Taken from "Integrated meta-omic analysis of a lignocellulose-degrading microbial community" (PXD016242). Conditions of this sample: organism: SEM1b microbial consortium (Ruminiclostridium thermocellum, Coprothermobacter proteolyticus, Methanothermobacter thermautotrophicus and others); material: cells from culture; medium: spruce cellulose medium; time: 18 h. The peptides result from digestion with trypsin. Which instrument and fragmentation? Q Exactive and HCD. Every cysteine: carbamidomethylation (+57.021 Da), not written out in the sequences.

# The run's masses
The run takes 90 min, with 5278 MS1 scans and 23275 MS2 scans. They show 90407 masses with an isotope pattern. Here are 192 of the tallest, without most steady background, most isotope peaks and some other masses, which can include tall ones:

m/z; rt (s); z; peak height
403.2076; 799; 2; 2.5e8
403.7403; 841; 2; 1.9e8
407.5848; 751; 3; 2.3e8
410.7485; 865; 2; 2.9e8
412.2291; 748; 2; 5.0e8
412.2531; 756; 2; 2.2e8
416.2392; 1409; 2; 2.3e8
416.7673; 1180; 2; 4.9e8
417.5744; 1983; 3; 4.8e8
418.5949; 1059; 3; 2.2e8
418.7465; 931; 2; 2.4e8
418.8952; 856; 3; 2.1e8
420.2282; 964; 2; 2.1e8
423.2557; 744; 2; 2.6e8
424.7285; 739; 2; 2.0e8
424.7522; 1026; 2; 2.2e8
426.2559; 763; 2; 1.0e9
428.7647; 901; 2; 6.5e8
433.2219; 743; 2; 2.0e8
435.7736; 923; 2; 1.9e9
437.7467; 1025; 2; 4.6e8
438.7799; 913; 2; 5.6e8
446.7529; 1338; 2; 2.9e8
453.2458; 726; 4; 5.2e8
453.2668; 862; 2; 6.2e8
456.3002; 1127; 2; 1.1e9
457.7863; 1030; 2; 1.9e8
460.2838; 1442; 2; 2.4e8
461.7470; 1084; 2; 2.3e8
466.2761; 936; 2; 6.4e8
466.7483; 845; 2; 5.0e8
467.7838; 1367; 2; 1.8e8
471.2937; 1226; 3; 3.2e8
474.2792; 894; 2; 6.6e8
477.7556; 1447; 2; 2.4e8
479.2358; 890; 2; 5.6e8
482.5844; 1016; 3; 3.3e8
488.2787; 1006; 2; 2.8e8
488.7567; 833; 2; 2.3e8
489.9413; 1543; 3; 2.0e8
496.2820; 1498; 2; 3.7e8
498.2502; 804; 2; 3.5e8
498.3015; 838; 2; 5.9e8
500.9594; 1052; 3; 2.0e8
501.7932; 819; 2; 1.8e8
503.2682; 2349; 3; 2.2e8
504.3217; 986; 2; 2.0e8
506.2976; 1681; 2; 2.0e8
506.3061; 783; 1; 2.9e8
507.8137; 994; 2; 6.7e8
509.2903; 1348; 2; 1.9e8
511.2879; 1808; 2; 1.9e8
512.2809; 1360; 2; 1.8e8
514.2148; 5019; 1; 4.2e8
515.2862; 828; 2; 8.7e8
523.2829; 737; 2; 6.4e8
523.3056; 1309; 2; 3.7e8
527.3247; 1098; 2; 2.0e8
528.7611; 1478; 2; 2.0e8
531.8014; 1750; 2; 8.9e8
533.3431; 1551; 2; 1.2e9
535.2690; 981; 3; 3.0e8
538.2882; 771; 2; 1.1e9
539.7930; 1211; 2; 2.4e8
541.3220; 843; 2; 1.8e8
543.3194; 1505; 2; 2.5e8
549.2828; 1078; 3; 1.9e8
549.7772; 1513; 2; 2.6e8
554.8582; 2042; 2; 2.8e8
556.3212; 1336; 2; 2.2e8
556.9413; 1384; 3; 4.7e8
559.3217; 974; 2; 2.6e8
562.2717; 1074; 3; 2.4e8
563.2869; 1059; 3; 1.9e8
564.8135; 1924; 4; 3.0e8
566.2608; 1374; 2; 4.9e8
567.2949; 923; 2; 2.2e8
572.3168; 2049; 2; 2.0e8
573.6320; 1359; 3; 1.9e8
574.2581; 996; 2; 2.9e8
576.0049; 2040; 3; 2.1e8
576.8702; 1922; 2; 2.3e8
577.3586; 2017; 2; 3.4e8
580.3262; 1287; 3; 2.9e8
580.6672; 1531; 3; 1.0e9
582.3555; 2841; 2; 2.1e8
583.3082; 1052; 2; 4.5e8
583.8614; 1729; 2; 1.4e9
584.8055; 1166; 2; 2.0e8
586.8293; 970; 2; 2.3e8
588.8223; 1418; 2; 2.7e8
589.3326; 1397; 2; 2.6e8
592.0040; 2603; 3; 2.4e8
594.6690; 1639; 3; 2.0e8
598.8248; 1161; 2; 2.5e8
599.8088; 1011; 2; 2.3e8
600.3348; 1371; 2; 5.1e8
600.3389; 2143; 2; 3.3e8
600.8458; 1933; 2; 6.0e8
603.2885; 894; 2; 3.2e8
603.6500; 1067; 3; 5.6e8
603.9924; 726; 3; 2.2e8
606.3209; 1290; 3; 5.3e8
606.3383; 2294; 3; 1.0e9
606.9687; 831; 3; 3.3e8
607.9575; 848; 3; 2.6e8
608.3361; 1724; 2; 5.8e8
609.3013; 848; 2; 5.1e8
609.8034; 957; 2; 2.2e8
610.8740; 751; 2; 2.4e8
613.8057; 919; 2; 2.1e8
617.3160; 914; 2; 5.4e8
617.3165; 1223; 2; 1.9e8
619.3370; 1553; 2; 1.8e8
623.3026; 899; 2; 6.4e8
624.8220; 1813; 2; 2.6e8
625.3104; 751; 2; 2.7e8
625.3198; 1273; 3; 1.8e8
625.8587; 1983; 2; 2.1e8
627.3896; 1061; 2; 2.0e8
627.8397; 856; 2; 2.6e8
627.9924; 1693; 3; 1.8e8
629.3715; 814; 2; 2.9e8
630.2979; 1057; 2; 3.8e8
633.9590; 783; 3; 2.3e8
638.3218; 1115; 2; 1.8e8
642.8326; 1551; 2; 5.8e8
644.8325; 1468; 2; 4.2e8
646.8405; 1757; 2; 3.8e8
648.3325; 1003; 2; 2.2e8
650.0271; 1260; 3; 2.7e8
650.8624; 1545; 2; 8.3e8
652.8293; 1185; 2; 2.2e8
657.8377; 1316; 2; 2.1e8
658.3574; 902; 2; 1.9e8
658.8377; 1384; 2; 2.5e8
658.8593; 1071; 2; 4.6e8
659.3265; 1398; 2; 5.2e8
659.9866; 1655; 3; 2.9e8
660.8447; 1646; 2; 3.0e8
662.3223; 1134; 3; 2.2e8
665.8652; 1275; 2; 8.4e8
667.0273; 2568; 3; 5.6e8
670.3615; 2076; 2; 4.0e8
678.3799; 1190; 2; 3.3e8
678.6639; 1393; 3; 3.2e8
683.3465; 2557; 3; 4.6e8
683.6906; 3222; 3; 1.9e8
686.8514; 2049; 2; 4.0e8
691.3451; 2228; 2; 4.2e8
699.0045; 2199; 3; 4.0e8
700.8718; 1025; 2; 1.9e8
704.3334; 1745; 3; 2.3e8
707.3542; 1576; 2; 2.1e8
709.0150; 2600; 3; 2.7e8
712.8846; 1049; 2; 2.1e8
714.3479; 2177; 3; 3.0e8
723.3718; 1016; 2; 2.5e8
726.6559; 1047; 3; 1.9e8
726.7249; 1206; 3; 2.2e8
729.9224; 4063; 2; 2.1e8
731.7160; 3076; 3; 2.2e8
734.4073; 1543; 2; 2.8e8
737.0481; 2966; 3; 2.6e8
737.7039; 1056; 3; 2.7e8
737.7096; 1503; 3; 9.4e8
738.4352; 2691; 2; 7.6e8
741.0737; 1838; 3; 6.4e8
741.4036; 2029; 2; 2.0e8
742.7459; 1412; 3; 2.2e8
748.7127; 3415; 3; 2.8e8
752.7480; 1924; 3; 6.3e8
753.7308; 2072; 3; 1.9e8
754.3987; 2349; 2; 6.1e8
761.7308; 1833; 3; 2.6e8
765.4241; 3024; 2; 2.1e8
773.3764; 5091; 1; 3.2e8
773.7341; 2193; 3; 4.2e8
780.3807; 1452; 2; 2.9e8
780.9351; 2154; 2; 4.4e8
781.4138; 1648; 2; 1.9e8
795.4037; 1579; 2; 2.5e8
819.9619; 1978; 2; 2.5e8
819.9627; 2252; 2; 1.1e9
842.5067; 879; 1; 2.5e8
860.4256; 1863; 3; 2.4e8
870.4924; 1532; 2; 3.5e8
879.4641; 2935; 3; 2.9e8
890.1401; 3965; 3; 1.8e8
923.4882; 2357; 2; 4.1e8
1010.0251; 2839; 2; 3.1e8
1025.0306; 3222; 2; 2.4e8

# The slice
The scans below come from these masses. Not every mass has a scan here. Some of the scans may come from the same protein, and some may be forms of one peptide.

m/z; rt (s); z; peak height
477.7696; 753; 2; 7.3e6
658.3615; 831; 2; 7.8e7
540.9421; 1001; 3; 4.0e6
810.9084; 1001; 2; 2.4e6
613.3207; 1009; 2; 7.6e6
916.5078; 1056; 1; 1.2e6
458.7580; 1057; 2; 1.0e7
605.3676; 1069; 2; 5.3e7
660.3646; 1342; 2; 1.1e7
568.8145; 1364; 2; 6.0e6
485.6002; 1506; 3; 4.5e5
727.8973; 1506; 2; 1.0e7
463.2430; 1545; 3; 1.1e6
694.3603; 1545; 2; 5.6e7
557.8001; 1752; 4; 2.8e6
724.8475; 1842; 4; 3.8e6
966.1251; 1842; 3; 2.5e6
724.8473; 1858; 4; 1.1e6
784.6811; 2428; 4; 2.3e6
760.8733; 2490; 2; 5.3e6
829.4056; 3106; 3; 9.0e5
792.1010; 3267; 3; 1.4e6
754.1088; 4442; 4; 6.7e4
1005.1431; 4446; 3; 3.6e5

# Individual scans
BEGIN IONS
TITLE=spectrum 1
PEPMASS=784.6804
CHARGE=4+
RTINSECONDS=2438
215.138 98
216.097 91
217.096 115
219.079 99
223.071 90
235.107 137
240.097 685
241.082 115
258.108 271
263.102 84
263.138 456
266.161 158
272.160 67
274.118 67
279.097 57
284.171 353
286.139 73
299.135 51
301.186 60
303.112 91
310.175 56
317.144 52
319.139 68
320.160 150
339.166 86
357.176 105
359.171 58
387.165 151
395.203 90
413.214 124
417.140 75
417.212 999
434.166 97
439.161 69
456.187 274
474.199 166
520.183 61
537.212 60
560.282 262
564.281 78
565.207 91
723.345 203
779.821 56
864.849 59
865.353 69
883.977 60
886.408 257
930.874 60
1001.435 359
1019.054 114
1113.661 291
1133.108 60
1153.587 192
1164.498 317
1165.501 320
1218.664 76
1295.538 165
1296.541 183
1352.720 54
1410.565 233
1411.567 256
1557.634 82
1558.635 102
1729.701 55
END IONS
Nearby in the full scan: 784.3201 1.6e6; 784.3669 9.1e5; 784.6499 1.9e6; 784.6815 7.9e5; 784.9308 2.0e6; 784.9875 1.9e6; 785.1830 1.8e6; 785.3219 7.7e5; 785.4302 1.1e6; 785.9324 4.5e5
Explained peaks: b3 (272.160), y2 (310.175), y19++ (1019.054), y21++ (1133.108), y10 (1153.587), y12 (1352.720)
Best match: SAITNTLGIDLGTLNTVVAKPAGDKFDIYK
Reliability: 60%
Lower-ranked matches: something unlisted (40%)

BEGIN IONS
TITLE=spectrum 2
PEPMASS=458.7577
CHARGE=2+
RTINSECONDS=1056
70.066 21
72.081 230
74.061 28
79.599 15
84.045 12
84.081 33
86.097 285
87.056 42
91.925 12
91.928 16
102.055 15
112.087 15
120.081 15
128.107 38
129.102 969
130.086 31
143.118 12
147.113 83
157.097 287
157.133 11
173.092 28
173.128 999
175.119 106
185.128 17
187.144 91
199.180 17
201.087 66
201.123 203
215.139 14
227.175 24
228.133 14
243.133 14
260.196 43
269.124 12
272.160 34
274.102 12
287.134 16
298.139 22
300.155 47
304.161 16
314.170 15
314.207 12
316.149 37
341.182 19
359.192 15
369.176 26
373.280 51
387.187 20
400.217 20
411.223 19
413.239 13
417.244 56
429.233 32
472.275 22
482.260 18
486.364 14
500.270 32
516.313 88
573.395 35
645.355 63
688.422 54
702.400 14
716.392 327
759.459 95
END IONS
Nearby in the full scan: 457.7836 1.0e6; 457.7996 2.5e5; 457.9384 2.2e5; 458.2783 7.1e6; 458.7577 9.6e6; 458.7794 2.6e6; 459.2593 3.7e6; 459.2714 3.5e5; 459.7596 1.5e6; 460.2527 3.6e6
Explained peaks: imm. V (72.081), imm. E-H2O (84.045), imm. L/I (86.097), imm. E (102.055), imm. R-NH3 (112.087), int(IA-CO) (157.133), int(AE-CO) (173.092), a2 (173.128), y1 (175.119), int(IA) (185.128), int(AE) (201.087), b2 (201.123), int(LE-CO) (215.139), int(LE) (243.133), b3 (272.160), y2-NH3 (287.134), int(AEV) (300.155), y2 (304.161), int(IAE) (314.170), y3-NH3 (400.217), int(IAEV) (413.239), y3 (417.244), a5 (472.275), b5-H2O (482.260), b5 (500.270), y4 (516.313), y5 (645.355), y6 (716.392)
Best match: SIAEVLER
Reliability: 99%
Apparently also in the isolation window: GVANSILIK/2 at m/z 457.79, with y1 (147.113), b2 (157.097), b3 (228.133), y2 (260.196), y3 (373.280), y4 (486.364), y5 (573.395)

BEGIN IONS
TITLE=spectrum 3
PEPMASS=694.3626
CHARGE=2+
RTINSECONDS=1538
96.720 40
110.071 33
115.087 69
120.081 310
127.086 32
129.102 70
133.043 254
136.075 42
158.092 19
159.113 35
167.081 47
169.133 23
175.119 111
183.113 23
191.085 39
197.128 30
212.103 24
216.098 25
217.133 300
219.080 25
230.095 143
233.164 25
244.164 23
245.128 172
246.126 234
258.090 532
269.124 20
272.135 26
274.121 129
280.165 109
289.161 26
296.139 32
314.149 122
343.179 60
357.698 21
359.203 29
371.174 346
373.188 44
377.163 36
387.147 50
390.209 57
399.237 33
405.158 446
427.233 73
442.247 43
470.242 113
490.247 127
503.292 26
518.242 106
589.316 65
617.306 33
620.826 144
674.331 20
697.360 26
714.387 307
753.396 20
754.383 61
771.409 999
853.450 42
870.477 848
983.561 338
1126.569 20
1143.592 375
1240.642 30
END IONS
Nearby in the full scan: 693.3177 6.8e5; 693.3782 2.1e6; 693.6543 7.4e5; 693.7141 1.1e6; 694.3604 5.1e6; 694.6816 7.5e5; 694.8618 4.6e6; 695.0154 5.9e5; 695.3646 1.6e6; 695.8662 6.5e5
Explained peaks: imm. F (120.081), imm. C(cam) (133.043), y1-NH3 (158.092), y1 (175.119), int(PN) (212.103), int(TN) (216.098), a2 (217.133), int(PC-CO) (230.095), b2 (245.128), int(CI-CO) (246.126), int(PC) (258.090), int(GPN) (269.124), y2-NH3 (272.135), int(CI) (274.121), y2 (289.161), y6++ (357.698), int(PCI) (371.174), int(CIV) (373.188), a3 (377.163), b3-H2O (387.147), y3 (390.209), b3 (405.158), y8-NH3++ (427.233), int(PCIV) (470.242), a4 (490.247), y4 (503.292), b4 (518.242), a5 (589.316), b5 (617.306), y11++ (620.826), b6 (674.331), y6-NH3 (697.360), y6 (714.387), y7-H2O (753.396), y7-NH3 (754.383), y7 (771.409), y8-NH3 (853.450), y8 (870.477), y9 (983.561), y10-NH3 (1126.569), y10 (1143.592), y11 (1240.642)
Best match: FPCIVGPNLTNR
Reliability: 99%

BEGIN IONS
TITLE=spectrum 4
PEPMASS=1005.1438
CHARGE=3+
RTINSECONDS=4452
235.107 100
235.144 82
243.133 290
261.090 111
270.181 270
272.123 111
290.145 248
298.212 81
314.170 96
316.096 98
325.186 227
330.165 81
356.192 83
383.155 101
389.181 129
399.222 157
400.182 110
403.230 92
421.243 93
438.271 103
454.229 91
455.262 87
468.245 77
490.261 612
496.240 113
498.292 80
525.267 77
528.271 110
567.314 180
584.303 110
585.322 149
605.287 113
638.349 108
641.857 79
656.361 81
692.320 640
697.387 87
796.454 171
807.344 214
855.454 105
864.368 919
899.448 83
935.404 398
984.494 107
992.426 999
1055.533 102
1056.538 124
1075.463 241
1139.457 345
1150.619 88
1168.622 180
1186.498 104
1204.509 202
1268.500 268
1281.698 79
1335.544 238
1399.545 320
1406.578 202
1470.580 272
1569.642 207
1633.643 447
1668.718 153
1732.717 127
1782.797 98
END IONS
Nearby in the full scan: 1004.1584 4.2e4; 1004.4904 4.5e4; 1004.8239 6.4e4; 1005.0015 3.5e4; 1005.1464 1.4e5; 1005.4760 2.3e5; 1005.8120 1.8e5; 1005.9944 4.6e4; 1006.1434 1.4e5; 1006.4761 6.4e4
Explained peaks: int(YA) (235.107), int(IE) (243.133), int(ME) (261.090), b3 (270.181), int(AEA) (272.123), y2 (290.145), int(ALL) (298.212), int(EAL) (314.170), int(IES) (330.165), b4 (399.222), int(AQAE) (400.182), y3 (403.230), b5-H2O (468.245), y4 (490.261), b6-H2O (567.314), b6 (585.322), y5 (605.287), b7-H2O (638.349), b7 (656.361), y6 (692.320), y7 (807.344), b9 (855.454), y8 (864.368), y9 (935.404), b10 (984.494), y10 (992.426), b11 (1055.533), b11 M+1 (1056.538), y11-CH4SO (1075.463), y11 (1139.457), b12 (1168.622), y12-CH4SO (1204.509), y12 (1268.500), b13 (1281.698), y13-CH4SO (1335.544), y13 (1399.545), y14-CH4SO (1406.578), y14 (1470.580), y15-CH4SO (1569.642), y15 (1633.643), y16-CH4SO (1668.718), y16 (1732.717)
Best match: GVIESVAQAEALLVYAMEM[+15.9949]GAGDSDSIDR
Reliability: 99%

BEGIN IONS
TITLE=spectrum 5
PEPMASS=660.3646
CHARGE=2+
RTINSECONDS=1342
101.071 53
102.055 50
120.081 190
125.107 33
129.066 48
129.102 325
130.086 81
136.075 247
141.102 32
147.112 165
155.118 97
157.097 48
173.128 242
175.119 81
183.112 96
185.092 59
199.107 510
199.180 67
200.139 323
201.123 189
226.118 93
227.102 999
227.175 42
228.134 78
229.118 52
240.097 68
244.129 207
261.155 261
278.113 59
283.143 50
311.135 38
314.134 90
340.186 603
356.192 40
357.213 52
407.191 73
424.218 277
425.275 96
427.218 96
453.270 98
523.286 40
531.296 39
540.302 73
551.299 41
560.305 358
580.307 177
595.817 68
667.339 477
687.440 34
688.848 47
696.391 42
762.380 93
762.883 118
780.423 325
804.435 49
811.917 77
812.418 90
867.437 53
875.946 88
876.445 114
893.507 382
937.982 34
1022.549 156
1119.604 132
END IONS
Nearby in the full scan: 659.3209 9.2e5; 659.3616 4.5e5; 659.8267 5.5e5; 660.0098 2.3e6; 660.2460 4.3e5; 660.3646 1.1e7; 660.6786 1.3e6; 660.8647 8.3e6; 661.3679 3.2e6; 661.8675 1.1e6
Explained peaks: imm. E (102.055), y1-H2O (129.102), y1-NH3 (130.086), imm. Y (136.075), y1 (147.112), int(GV) (157.097), a2 (173.128), b2-H2O (183.112), int(SP) (185.092), int(PE-CO) (199.107), int(LI-CO) (199.180), b2 (201.123), int(PE) (227.102), int(LI) (227.175), y2-NH3 (244.129), y2 (261.155), int(YN) (278.113), int(SPE) (314.134), int(PEL) (340.186), int(ISGV) (357.213), y3-NH3 (407.191), y3 (424.218), b4 (427.218), int(PELI) (453.270), y4 (523.286), b5 (540.302), y10-H2O++ (551.299), y10++ (560.305), y5 (580.307), y6 (667.339), y7 (780.423), y8 (893.507), y9 (1022.549), y10 (1119.604)
Best match: LSPELISGVYNK
Reliability: 99%

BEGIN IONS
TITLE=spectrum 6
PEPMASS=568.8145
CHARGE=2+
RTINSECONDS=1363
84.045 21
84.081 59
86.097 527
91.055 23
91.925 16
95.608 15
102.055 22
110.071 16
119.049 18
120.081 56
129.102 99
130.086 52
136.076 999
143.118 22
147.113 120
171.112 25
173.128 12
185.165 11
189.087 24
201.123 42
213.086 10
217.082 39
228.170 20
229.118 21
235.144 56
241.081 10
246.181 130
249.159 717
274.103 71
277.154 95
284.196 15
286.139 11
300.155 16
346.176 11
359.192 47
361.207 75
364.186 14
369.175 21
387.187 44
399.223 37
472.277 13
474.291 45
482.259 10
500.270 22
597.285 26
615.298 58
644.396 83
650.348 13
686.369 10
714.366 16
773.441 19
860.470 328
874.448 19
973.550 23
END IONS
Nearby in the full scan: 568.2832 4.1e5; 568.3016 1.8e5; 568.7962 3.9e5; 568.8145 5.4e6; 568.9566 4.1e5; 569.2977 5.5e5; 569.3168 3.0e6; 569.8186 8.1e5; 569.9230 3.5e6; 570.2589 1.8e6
Explained peaks: imm. E-H2O (84.045), imm. K-NH3 (84.081), imm. L/I (86.097), imm. E (102.055), y1-H2O (129.102), y1-NH3 (130.086), imm. Y (136.076), int(GL-CO) (143.118), y1 (147.113), int(GL) (171.112), int(IS-CO) (173.128), int(SE-CO) (189.087), int(IS) (201.123), int(SE) (217.082), y2-H2O (228.170), int(LD) (229.118), y2 (246.181), a2 (249.159), int(SEG) (274.103), b2 (277.154), int(GLL) (284.196), int(EGL) (300.155), b3-H2O (346.176), y3 (361.207), b3 (364.186), int(ISEG) (387.187), int(GLLD) (399.223), y4 (474.291), y6 (644.396), y7 (773.441), y8 (860.470), y9 (973.550)
Best match: YISEGLLDVK
Reliability: 99%

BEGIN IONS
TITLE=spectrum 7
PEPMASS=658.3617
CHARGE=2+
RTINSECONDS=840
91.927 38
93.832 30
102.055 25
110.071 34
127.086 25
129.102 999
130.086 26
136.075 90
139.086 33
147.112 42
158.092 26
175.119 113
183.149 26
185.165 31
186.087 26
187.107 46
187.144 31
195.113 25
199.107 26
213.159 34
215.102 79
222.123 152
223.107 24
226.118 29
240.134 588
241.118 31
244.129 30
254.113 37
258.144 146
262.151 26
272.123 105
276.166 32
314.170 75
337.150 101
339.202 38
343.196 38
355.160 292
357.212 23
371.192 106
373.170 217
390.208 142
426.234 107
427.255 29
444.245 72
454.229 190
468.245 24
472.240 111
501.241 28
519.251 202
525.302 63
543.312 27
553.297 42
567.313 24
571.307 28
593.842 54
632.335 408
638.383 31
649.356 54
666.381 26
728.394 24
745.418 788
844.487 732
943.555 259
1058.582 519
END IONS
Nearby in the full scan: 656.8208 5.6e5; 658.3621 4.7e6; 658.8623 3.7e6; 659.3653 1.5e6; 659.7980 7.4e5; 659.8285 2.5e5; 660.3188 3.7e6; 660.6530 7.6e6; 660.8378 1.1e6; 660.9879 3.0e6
Explained peaks: a1 (102.055), y1-H2O (129.102), y1-NH3 (130.086), y1 (147.112), y2-H2O (244.129), y3-H2O (373.170), y5-H2O (501.241), y5 (519.251), b5-H2O (553.297), b5 (571.307), y11++ (593.842), y6 (632.335), prec-H2O++ (649.356), b6-H2O (666.381), y7-NH3 (728.394), y7 (745.418)
Best match: ELEAKILGAEDK
Reliability: 40%
Lower-ranked matches: something unlisted (60%)

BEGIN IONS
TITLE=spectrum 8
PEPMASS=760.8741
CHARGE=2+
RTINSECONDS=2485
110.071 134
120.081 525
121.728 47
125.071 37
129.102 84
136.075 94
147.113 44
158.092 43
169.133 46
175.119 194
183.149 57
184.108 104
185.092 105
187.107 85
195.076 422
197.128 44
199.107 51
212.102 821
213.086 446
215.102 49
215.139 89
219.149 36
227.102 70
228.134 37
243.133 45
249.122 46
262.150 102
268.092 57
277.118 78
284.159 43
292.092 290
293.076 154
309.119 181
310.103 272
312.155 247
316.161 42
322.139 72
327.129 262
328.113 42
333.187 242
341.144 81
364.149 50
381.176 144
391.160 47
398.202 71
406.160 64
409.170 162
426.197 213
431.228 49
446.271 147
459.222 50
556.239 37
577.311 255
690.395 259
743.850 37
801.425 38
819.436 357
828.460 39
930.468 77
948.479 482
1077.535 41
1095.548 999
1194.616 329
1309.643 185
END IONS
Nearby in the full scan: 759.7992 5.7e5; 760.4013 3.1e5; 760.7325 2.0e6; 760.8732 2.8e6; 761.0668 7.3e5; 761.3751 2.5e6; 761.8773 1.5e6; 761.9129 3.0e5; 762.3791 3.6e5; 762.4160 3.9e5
Explained peaks: none
Best match: unknown

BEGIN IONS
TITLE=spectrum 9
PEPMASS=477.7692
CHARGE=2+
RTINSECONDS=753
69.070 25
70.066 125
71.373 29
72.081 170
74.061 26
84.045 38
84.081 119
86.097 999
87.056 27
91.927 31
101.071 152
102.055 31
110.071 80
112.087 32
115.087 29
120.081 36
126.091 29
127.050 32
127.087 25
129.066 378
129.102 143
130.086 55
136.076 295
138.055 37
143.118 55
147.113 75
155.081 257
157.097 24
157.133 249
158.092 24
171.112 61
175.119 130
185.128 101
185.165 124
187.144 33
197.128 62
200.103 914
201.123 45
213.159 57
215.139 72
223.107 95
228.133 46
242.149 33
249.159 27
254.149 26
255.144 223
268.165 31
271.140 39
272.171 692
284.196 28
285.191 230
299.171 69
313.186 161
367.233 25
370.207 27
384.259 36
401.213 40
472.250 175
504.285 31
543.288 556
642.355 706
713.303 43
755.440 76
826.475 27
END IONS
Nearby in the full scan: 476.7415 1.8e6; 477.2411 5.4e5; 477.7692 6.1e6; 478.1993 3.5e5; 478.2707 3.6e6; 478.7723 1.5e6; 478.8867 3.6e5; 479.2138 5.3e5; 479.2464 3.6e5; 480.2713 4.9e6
Explained peaks: imm. P (70.066), imm. V (72.081), imm. E-H2O (84.045), imm. L/I (86.097), a2 (101.071), imm. E (102.055), imm. R-NH3 (112.087), b2 (129.066), int(VA-CO) (143.118), int(AI-CO) (157.133), y1-NH3 (158.092), int(VA) (171.112), y1 (175.119), int(AI) (185.128), int(IV-CO) (185.165), b3 (200.103), int(IV) (213.159), int(VAA) (242.149), y2-NH3 (255.144), y2 (272.171), int(AIV) (284.196), a4 (285.191), b4 (313.186), y3 (401.213), y4 (472.250), y5 (543.288), y6 (642.355), y7 (755.440), y8 (826.475)
Best match: GAAIVAAEPR
Reliability: 90%

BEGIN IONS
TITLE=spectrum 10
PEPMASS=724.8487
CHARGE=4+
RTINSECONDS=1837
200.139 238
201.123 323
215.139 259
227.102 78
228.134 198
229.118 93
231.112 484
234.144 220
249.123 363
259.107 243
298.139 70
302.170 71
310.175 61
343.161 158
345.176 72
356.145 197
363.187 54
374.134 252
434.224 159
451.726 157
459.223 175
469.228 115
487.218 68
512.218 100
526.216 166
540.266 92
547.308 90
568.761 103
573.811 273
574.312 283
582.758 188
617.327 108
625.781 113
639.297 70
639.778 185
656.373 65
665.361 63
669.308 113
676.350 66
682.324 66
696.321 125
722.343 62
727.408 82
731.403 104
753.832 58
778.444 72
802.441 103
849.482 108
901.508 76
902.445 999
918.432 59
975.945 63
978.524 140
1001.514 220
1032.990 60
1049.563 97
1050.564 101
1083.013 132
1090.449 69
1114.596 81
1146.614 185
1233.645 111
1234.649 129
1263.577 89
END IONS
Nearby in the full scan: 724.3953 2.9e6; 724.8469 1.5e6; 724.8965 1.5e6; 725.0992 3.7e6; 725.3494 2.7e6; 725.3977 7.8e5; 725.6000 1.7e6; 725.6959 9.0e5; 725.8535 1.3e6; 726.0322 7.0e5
Explained peaks: y2 (234.144), a2 (249.123), b2-H2O (259.107), int(DIN) (343.161), y3-H2O (345.176), int(PEE) (356.145), y3 (363.187), b3-H2O (374.134), y4 (434.224), y8++ (451.726), int(PEEI) (469.228), b4-H2O (487.218), int(PEEIA) (540.266), y5 (547.308), y11-H2O++ (617.327), int(PEEIAE) (669.308), y6 (676.350), y19+++ (722.343), y8 (902.445), y16++ (918.432), y17++ (975.945), y9 (1001.514), y19++ (1083.013), y10 (1114.596), y11-H2O (1233.645), y11-H2O M+1 (1234.649)
Best match: EFDINITIDHCTEGHLVPEEIAESK
Reliability: 90%
Apparently also in the isolation window: TLSPAEALNQLYK/2 at m/z 724.39, with b2 (215.139), b3 (302.170), y2 (310.175), y5 (665.361), y6 (778.444), y7 (849.482), y8 (978.524), y9 (1049.563), y10 (1146.614)

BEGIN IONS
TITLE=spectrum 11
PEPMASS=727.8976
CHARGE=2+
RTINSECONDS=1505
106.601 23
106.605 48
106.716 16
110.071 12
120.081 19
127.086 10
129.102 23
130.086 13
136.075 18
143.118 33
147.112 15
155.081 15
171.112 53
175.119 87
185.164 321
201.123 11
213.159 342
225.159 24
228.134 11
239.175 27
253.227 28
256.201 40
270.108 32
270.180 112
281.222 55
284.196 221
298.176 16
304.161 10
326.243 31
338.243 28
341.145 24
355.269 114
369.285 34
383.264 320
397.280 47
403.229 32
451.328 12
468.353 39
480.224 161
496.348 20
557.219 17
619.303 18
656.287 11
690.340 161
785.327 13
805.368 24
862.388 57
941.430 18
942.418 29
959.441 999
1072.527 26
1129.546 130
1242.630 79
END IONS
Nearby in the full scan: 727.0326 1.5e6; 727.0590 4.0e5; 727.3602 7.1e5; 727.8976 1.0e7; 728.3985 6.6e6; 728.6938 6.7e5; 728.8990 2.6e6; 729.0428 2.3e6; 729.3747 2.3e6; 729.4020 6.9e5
Explained peaks: int(PG-CO) (127.086), int(IG-CO) (143.118), int(PG) (155.081), int(IG) (171.112), y1 (175.119), a2 (185.164), b2 (213.159), int(PGD) (270.108), int(VIG) (270.180), int(IGI) (284.196), y2 (304.161), b3 (326.243), int(PGDA) (341.145), a4 (355.269), b4 (383.264), y3 (403.229), a5 (468.353), y9++ (480.224), b5 (496.348), int(PGDASE) (557.219), y5 (619.303), y6 (690.340), y7 (805.368), y8 (862.388), y9-H2O (941.430), y9-NH3 (942.418), y9 (959.441), y10 (1072.527), y11 (1129.546), y12 (1242.630)
Best match: IVIGIPGDASEVER
Reliability: 99%

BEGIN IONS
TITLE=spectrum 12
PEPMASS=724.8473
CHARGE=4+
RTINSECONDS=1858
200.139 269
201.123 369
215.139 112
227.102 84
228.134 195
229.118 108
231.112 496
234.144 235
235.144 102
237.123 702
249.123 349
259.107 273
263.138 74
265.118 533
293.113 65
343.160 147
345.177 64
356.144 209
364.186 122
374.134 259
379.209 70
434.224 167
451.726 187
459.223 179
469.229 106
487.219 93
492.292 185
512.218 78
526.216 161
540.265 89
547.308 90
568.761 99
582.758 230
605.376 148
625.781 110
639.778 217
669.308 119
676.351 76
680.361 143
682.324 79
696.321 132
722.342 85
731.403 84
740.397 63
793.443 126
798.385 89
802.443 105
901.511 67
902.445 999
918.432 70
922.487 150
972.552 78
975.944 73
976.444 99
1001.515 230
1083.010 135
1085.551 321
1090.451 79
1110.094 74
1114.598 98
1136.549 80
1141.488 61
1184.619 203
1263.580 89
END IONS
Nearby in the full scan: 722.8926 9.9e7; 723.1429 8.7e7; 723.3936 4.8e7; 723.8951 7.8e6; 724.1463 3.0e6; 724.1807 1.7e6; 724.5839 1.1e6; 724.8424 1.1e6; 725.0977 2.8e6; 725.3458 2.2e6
The same precursor as scan 10 and at about the same time. Shared peaks include that scan's y8, y8++, y9, y10, y16++, y17++, y19++ and y19+++.
Explained peaks: y2 (234.144), a2 (249.123), b2-H2O (259.107), int(DIN) (343.160), y3-H2O (345.177), int(PEE) (356.144), b3-H2O (374.134), y4 (434.224), y8++ (451.726), int(PEEI) (469.229), b4-H2O (487.219), int(PEEIA) (540.265), y5 (547.308), int(PEEIAE) (669.308), y6 (676.351), y19+++ (722.342), y8 (902.445), y16++ (918.432), y17++ (975.944), y17++ M+1 (976.444), y9 (1001.515), y19++ (1083.010), y10 (1114.598)
Best match: EFDINITIDHCTEGHLVPEEIAESK
Reliability: 90%
Apparently also in the isolation window: SGETEDATIADIAVATNAGQIK/3 at m/z 725.70, with y7 (731.403), y8 (802.443), y9 (901.511), y10 (972.552), b11 (1090.451)

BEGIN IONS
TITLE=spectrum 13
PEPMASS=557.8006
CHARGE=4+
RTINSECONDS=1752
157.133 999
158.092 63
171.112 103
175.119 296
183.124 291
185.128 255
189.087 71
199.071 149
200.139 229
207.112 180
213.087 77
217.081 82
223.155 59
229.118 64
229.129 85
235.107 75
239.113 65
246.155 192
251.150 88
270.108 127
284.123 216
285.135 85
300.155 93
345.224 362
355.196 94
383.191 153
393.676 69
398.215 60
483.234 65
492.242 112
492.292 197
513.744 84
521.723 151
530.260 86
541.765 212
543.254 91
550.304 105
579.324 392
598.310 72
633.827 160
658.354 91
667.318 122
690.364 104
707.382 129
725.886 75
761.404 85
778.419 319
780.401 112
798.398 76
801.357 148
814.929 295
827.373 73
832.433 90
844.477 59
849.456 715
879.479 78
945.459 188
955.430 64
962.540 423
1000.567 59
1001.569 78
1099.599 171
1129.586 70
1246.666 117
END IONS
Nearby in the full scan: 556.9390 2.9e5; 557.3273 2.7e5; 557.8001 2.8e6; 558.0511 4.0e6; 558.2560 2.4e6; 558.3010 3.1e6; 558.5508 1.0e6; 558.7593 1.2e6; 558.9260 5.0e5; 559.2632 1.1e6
Explained peaks: none
Best match: unknown

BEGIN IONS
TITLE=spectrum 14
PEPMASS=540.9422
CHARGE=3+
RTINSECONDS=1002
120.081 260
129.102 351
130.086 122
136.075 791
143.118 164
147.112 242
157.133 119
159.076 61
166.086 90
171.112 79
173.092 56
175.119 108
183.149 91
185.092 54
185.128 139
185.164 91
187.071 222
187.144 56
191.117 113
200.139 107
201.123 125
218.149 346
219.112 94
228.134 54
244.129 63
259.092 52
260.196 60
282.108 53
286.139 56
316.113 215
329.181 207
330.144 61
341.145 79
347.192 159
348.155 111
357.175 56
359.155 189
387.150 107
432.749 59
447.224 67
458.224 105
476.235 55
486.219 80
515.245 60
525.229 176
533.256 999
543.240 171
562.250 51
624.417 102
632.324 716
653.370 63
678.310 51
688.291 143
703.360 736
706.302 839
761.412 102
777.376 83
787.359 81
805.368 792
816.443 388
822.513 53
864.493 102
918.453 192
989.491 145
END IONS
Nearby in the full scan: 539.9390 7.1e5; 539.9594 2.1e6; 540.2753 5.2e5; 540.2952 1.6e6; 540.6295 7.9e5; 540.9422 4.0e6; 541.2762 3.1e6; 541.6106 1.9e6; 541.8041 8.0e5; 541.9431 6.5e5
Explained peaks: y1-H2O (129.102), y1-NH3 (130.086), imm. Y (136.075), int(AV-CO) (143.118), y1 (147.112), int(LA-CO) (157.133), int(GE-CO) (159.076), int(AV) (171.112), int(PS) (185.092), int(LA) (185.128), int(GE) (187.071), y2-H2O (200.139), y2-NH3 (201.123), y2 (218.149), int(AVG) (228.134), b2 (244.129), int(EE) (259.092), int(VGE) (286.139), int(GEE) (316.113), y3-H2O (329.181), int(PSY-H2O) (330.144), b3-H2O (341.145), y3 (347.192), int(PSY) (348.155), int(AVGE) (357.175), b3 (359.155), int(GEEA) (387.150), int(PSYV) (447.224), y4-H2O (458.224), y4 (476.235), y5-H2O (515.245), b5-H2O (525.229), y5 (533.256), b5 (543.240), y6 (632.324), a6 (678.310), b6-H2O (688.291), y7 (703.360), b6 (706.302), a7 (777.376), b7-H2O (787.359), b7 (805.368), y8 (816.443), b8 (918.453), b9 (989.491)
Best match: KDDPSYVLAVGEEAK
Reliability: 99%

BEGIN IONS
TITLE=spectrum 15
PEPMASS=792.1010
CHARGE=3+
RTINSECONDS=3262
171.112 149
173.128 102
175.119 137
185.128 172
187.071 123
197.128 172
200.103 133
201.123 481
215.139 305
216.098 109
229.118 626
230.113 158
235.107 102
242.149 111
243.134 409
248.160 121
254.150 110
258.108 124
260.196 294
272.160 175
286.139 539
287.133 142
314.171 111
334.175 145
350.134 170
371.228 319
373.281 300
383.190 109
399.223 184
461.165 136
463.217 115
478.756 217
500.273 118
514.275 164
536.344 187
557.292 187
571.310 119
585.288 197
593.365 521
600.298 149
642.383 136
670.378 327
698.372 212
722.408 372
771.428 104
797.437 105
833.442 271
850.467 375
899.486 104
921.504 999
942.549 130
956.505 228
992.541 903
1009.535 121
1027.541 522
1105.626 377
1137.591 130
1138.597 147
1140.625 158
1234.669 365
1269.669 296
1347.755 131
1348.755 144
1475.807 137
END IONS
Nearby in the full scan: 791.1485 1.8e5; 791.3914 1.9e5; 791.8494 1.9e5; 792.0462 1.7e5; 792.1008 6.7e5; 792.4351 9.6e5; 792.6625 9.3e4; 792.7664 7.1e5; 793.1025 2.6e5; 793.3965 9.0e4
Explained peaks: int(GI) (171.112), int(AI) (185.128), int(EG) (187.071), int(IT-H2O) (197.128), int(AQ) (200.103), a2 (201.123), int(IT) (215.139), b2 (229.118), int(TQ) (230.113), int(GAI) (242.149), int(IE) (243.134), int(GIT-H2O) (254.150), int(QE) (258.108), y2 (260.196), int(GIT) (272.160), b3 (286.139), int(TQG) (287.133), int(AIE) (314.171), int(GYL) (334.175), int(EGY) (350.134), a4 (371.228), y3 (373.281), b4 (399.223), int(EGYL) (463.217), b5 (500.273), y4 (536.344), b6 (557.292), y5 (593.365), a7 (642.383), b7 (670.378), y6 (722.408), b8 (771.428), y7-NH3 (833.442), y7 (850.467), b9 (899.486), y8 (921.504), b10 (956.505), y9 (992.541), b11-H2O (1009.535), b11 (1027.541), y10 (1105.626), b12 (1140.625), y11 (1234.669), b13 (1269.669), y12 (1347.755), y12 M+1 (1348.755), y14 (1475.807)
Best match: VEGITGITQGAIELAAQEGYLIK
Reliability: 99%

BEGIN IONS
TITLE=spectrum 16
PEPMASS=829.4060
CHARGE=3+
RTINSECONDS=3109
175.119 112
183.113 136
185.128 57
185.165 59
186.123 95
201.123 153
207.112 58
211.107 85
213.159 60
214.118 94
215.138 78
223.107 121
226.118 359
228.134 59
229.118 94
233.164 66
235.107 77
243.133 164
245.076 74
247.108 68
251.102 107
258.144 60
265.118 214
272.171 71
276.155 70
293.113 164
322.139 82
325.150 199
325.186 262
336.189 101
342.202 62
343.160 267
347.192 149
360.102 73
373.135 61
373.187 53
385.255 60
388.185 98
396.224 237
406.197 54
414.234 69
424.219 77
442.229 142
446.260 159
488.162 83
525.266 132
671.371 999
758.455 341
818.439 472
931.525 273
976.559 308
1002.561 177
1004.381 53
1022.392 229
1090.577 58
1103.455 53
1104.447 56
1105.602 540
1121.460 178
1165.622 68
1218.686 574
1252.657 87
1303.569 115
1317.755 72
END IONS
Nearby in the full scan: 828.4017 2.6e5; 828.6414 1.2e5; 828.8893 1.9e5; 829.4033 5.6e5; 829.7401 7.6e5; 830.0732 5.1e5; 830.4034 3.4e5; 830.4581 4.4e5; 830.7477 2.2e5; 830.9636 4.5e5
Explained peaks: y2-H2O (258.144), a2 (265.118), y2 (276.155), b2 (293.113), int(SYA) (322.139), int(PQV) (325.186), y6++ (336.189), y3 (347.192), int(DED) (360.102), int(EQD) (373.135), int(FPQ) (373.187), b3-H2O (388.185), int(PQVA) (396.224), b3 (406.197), y4 (446.260), int(QDED) (488.162), int(PQVAE) (525.266), y6 (671.371), y7 (818.439), y8 (931.525), y9 (1002.561), b8-H2O (1004.381), b8 (1022.392), b9-H2O (1103.455), b9 (1121.460), y10 (1165.622), y11 (1252.657), b11-H2O (1303.569)
Best match: EYLEQDEDVLSYALFPQVAEK
Reliability: 99%

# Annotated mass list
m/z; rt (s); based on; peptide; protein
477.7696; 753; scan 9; GAAIVAAEPR; mreB
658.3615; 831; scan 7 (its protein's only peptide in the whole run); ELEAKILGAEDK (only a guess); mutS, if the peptide is right (rests on one peptide)
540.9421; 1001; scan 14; KDDPSYVLAVGEEAK; mreB
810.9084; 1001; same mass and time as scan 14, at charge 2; KDDPSYVLAVGEEAK; mreB
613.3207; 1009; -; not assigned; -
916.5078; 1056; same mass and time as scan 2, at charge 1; SIAEVLER; mreB
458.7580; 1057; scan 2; SIAEVLER; mreB
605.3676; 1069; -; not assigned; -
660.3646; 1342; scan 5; LSPELISGVYNK; mreB
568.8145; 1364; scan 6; YISEGLLDVK; Conserved carboxylase region (A3DDA7)
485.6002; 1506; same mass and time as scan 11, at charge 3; IVIGIPGDASEVER; mreB
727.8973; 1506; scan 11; IVIGIPGDASEVER; mreB
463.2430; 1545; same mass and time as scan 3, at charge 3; FPCIVGPNLTNR; Dihydroorotase (B5Y7H5)
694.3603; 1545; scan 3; FPCIVGPNLTNR; Dihydroorotase (B5Y7H5)
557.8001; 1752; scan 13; not assigned; -
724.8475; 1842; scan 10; EFDINITIDHCTEGHLVPEEIAESK; Dihydroorotase (B5Y7H5)
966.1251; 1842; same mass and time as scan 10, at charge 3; EFDINITIDHCTEGHLVPEEIAESK; Dihydroorotase (B5Y7H5)
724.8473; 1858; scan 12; EFDINITIDHCTEGHLVPEEIAESK; Dihydroorotase (B5Y7H5)
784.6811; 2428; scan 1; SAITNTLGIDLGTLNTVVAKPAGDKFDIYK (uncertain); mreB, if the peptide is right
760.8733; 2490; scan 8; not assigned; -
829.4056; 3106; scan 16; EYLEQDEDVLSYALFPQVAEK; Conserved carboxylase region (A3DDA7)
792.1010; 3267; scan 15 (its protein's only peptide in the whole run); VEGITGITQGAIELAAQEGYLIK; Homoserine dehydrogenase (A0A842YNM7) (rests on one peptide)
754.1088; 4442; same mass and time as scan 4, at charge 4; GVIESVAQAEALLVYAMEM[+15.9949]GAGDSDSIDR; mreB
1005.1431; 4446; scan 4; GVIESVAQAEALLVYAMEM[+15.9949]GAGDSDSIDR; mreB

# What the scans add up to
- Scans 2, 4, 5, 9, 11 and 14: 6 peptides of Cell shape-determining protein MreB (mreB, O27103, Methanothermobacter thermautotrophicus). These scans cover residues 54-68, 87-129, 278-297 and 335-344 of its 356 residues. Scan 1 may belong here too.
- Scans 3, 10 and 12: 2 peptides of Dihydroorotase (COPRO5265_0356, B5Y7H5, Coprothermobacter proteolyticus). These scans cover residues 240-276 of its 388 residues.
- Scans 6 and 16: 2 peptides of Conserved carboxylase region (Cthe_0701, A3DDA7, Acetivibrio thermocellus). These scans cover residues 277-286 and 419-439 of its 465 residues.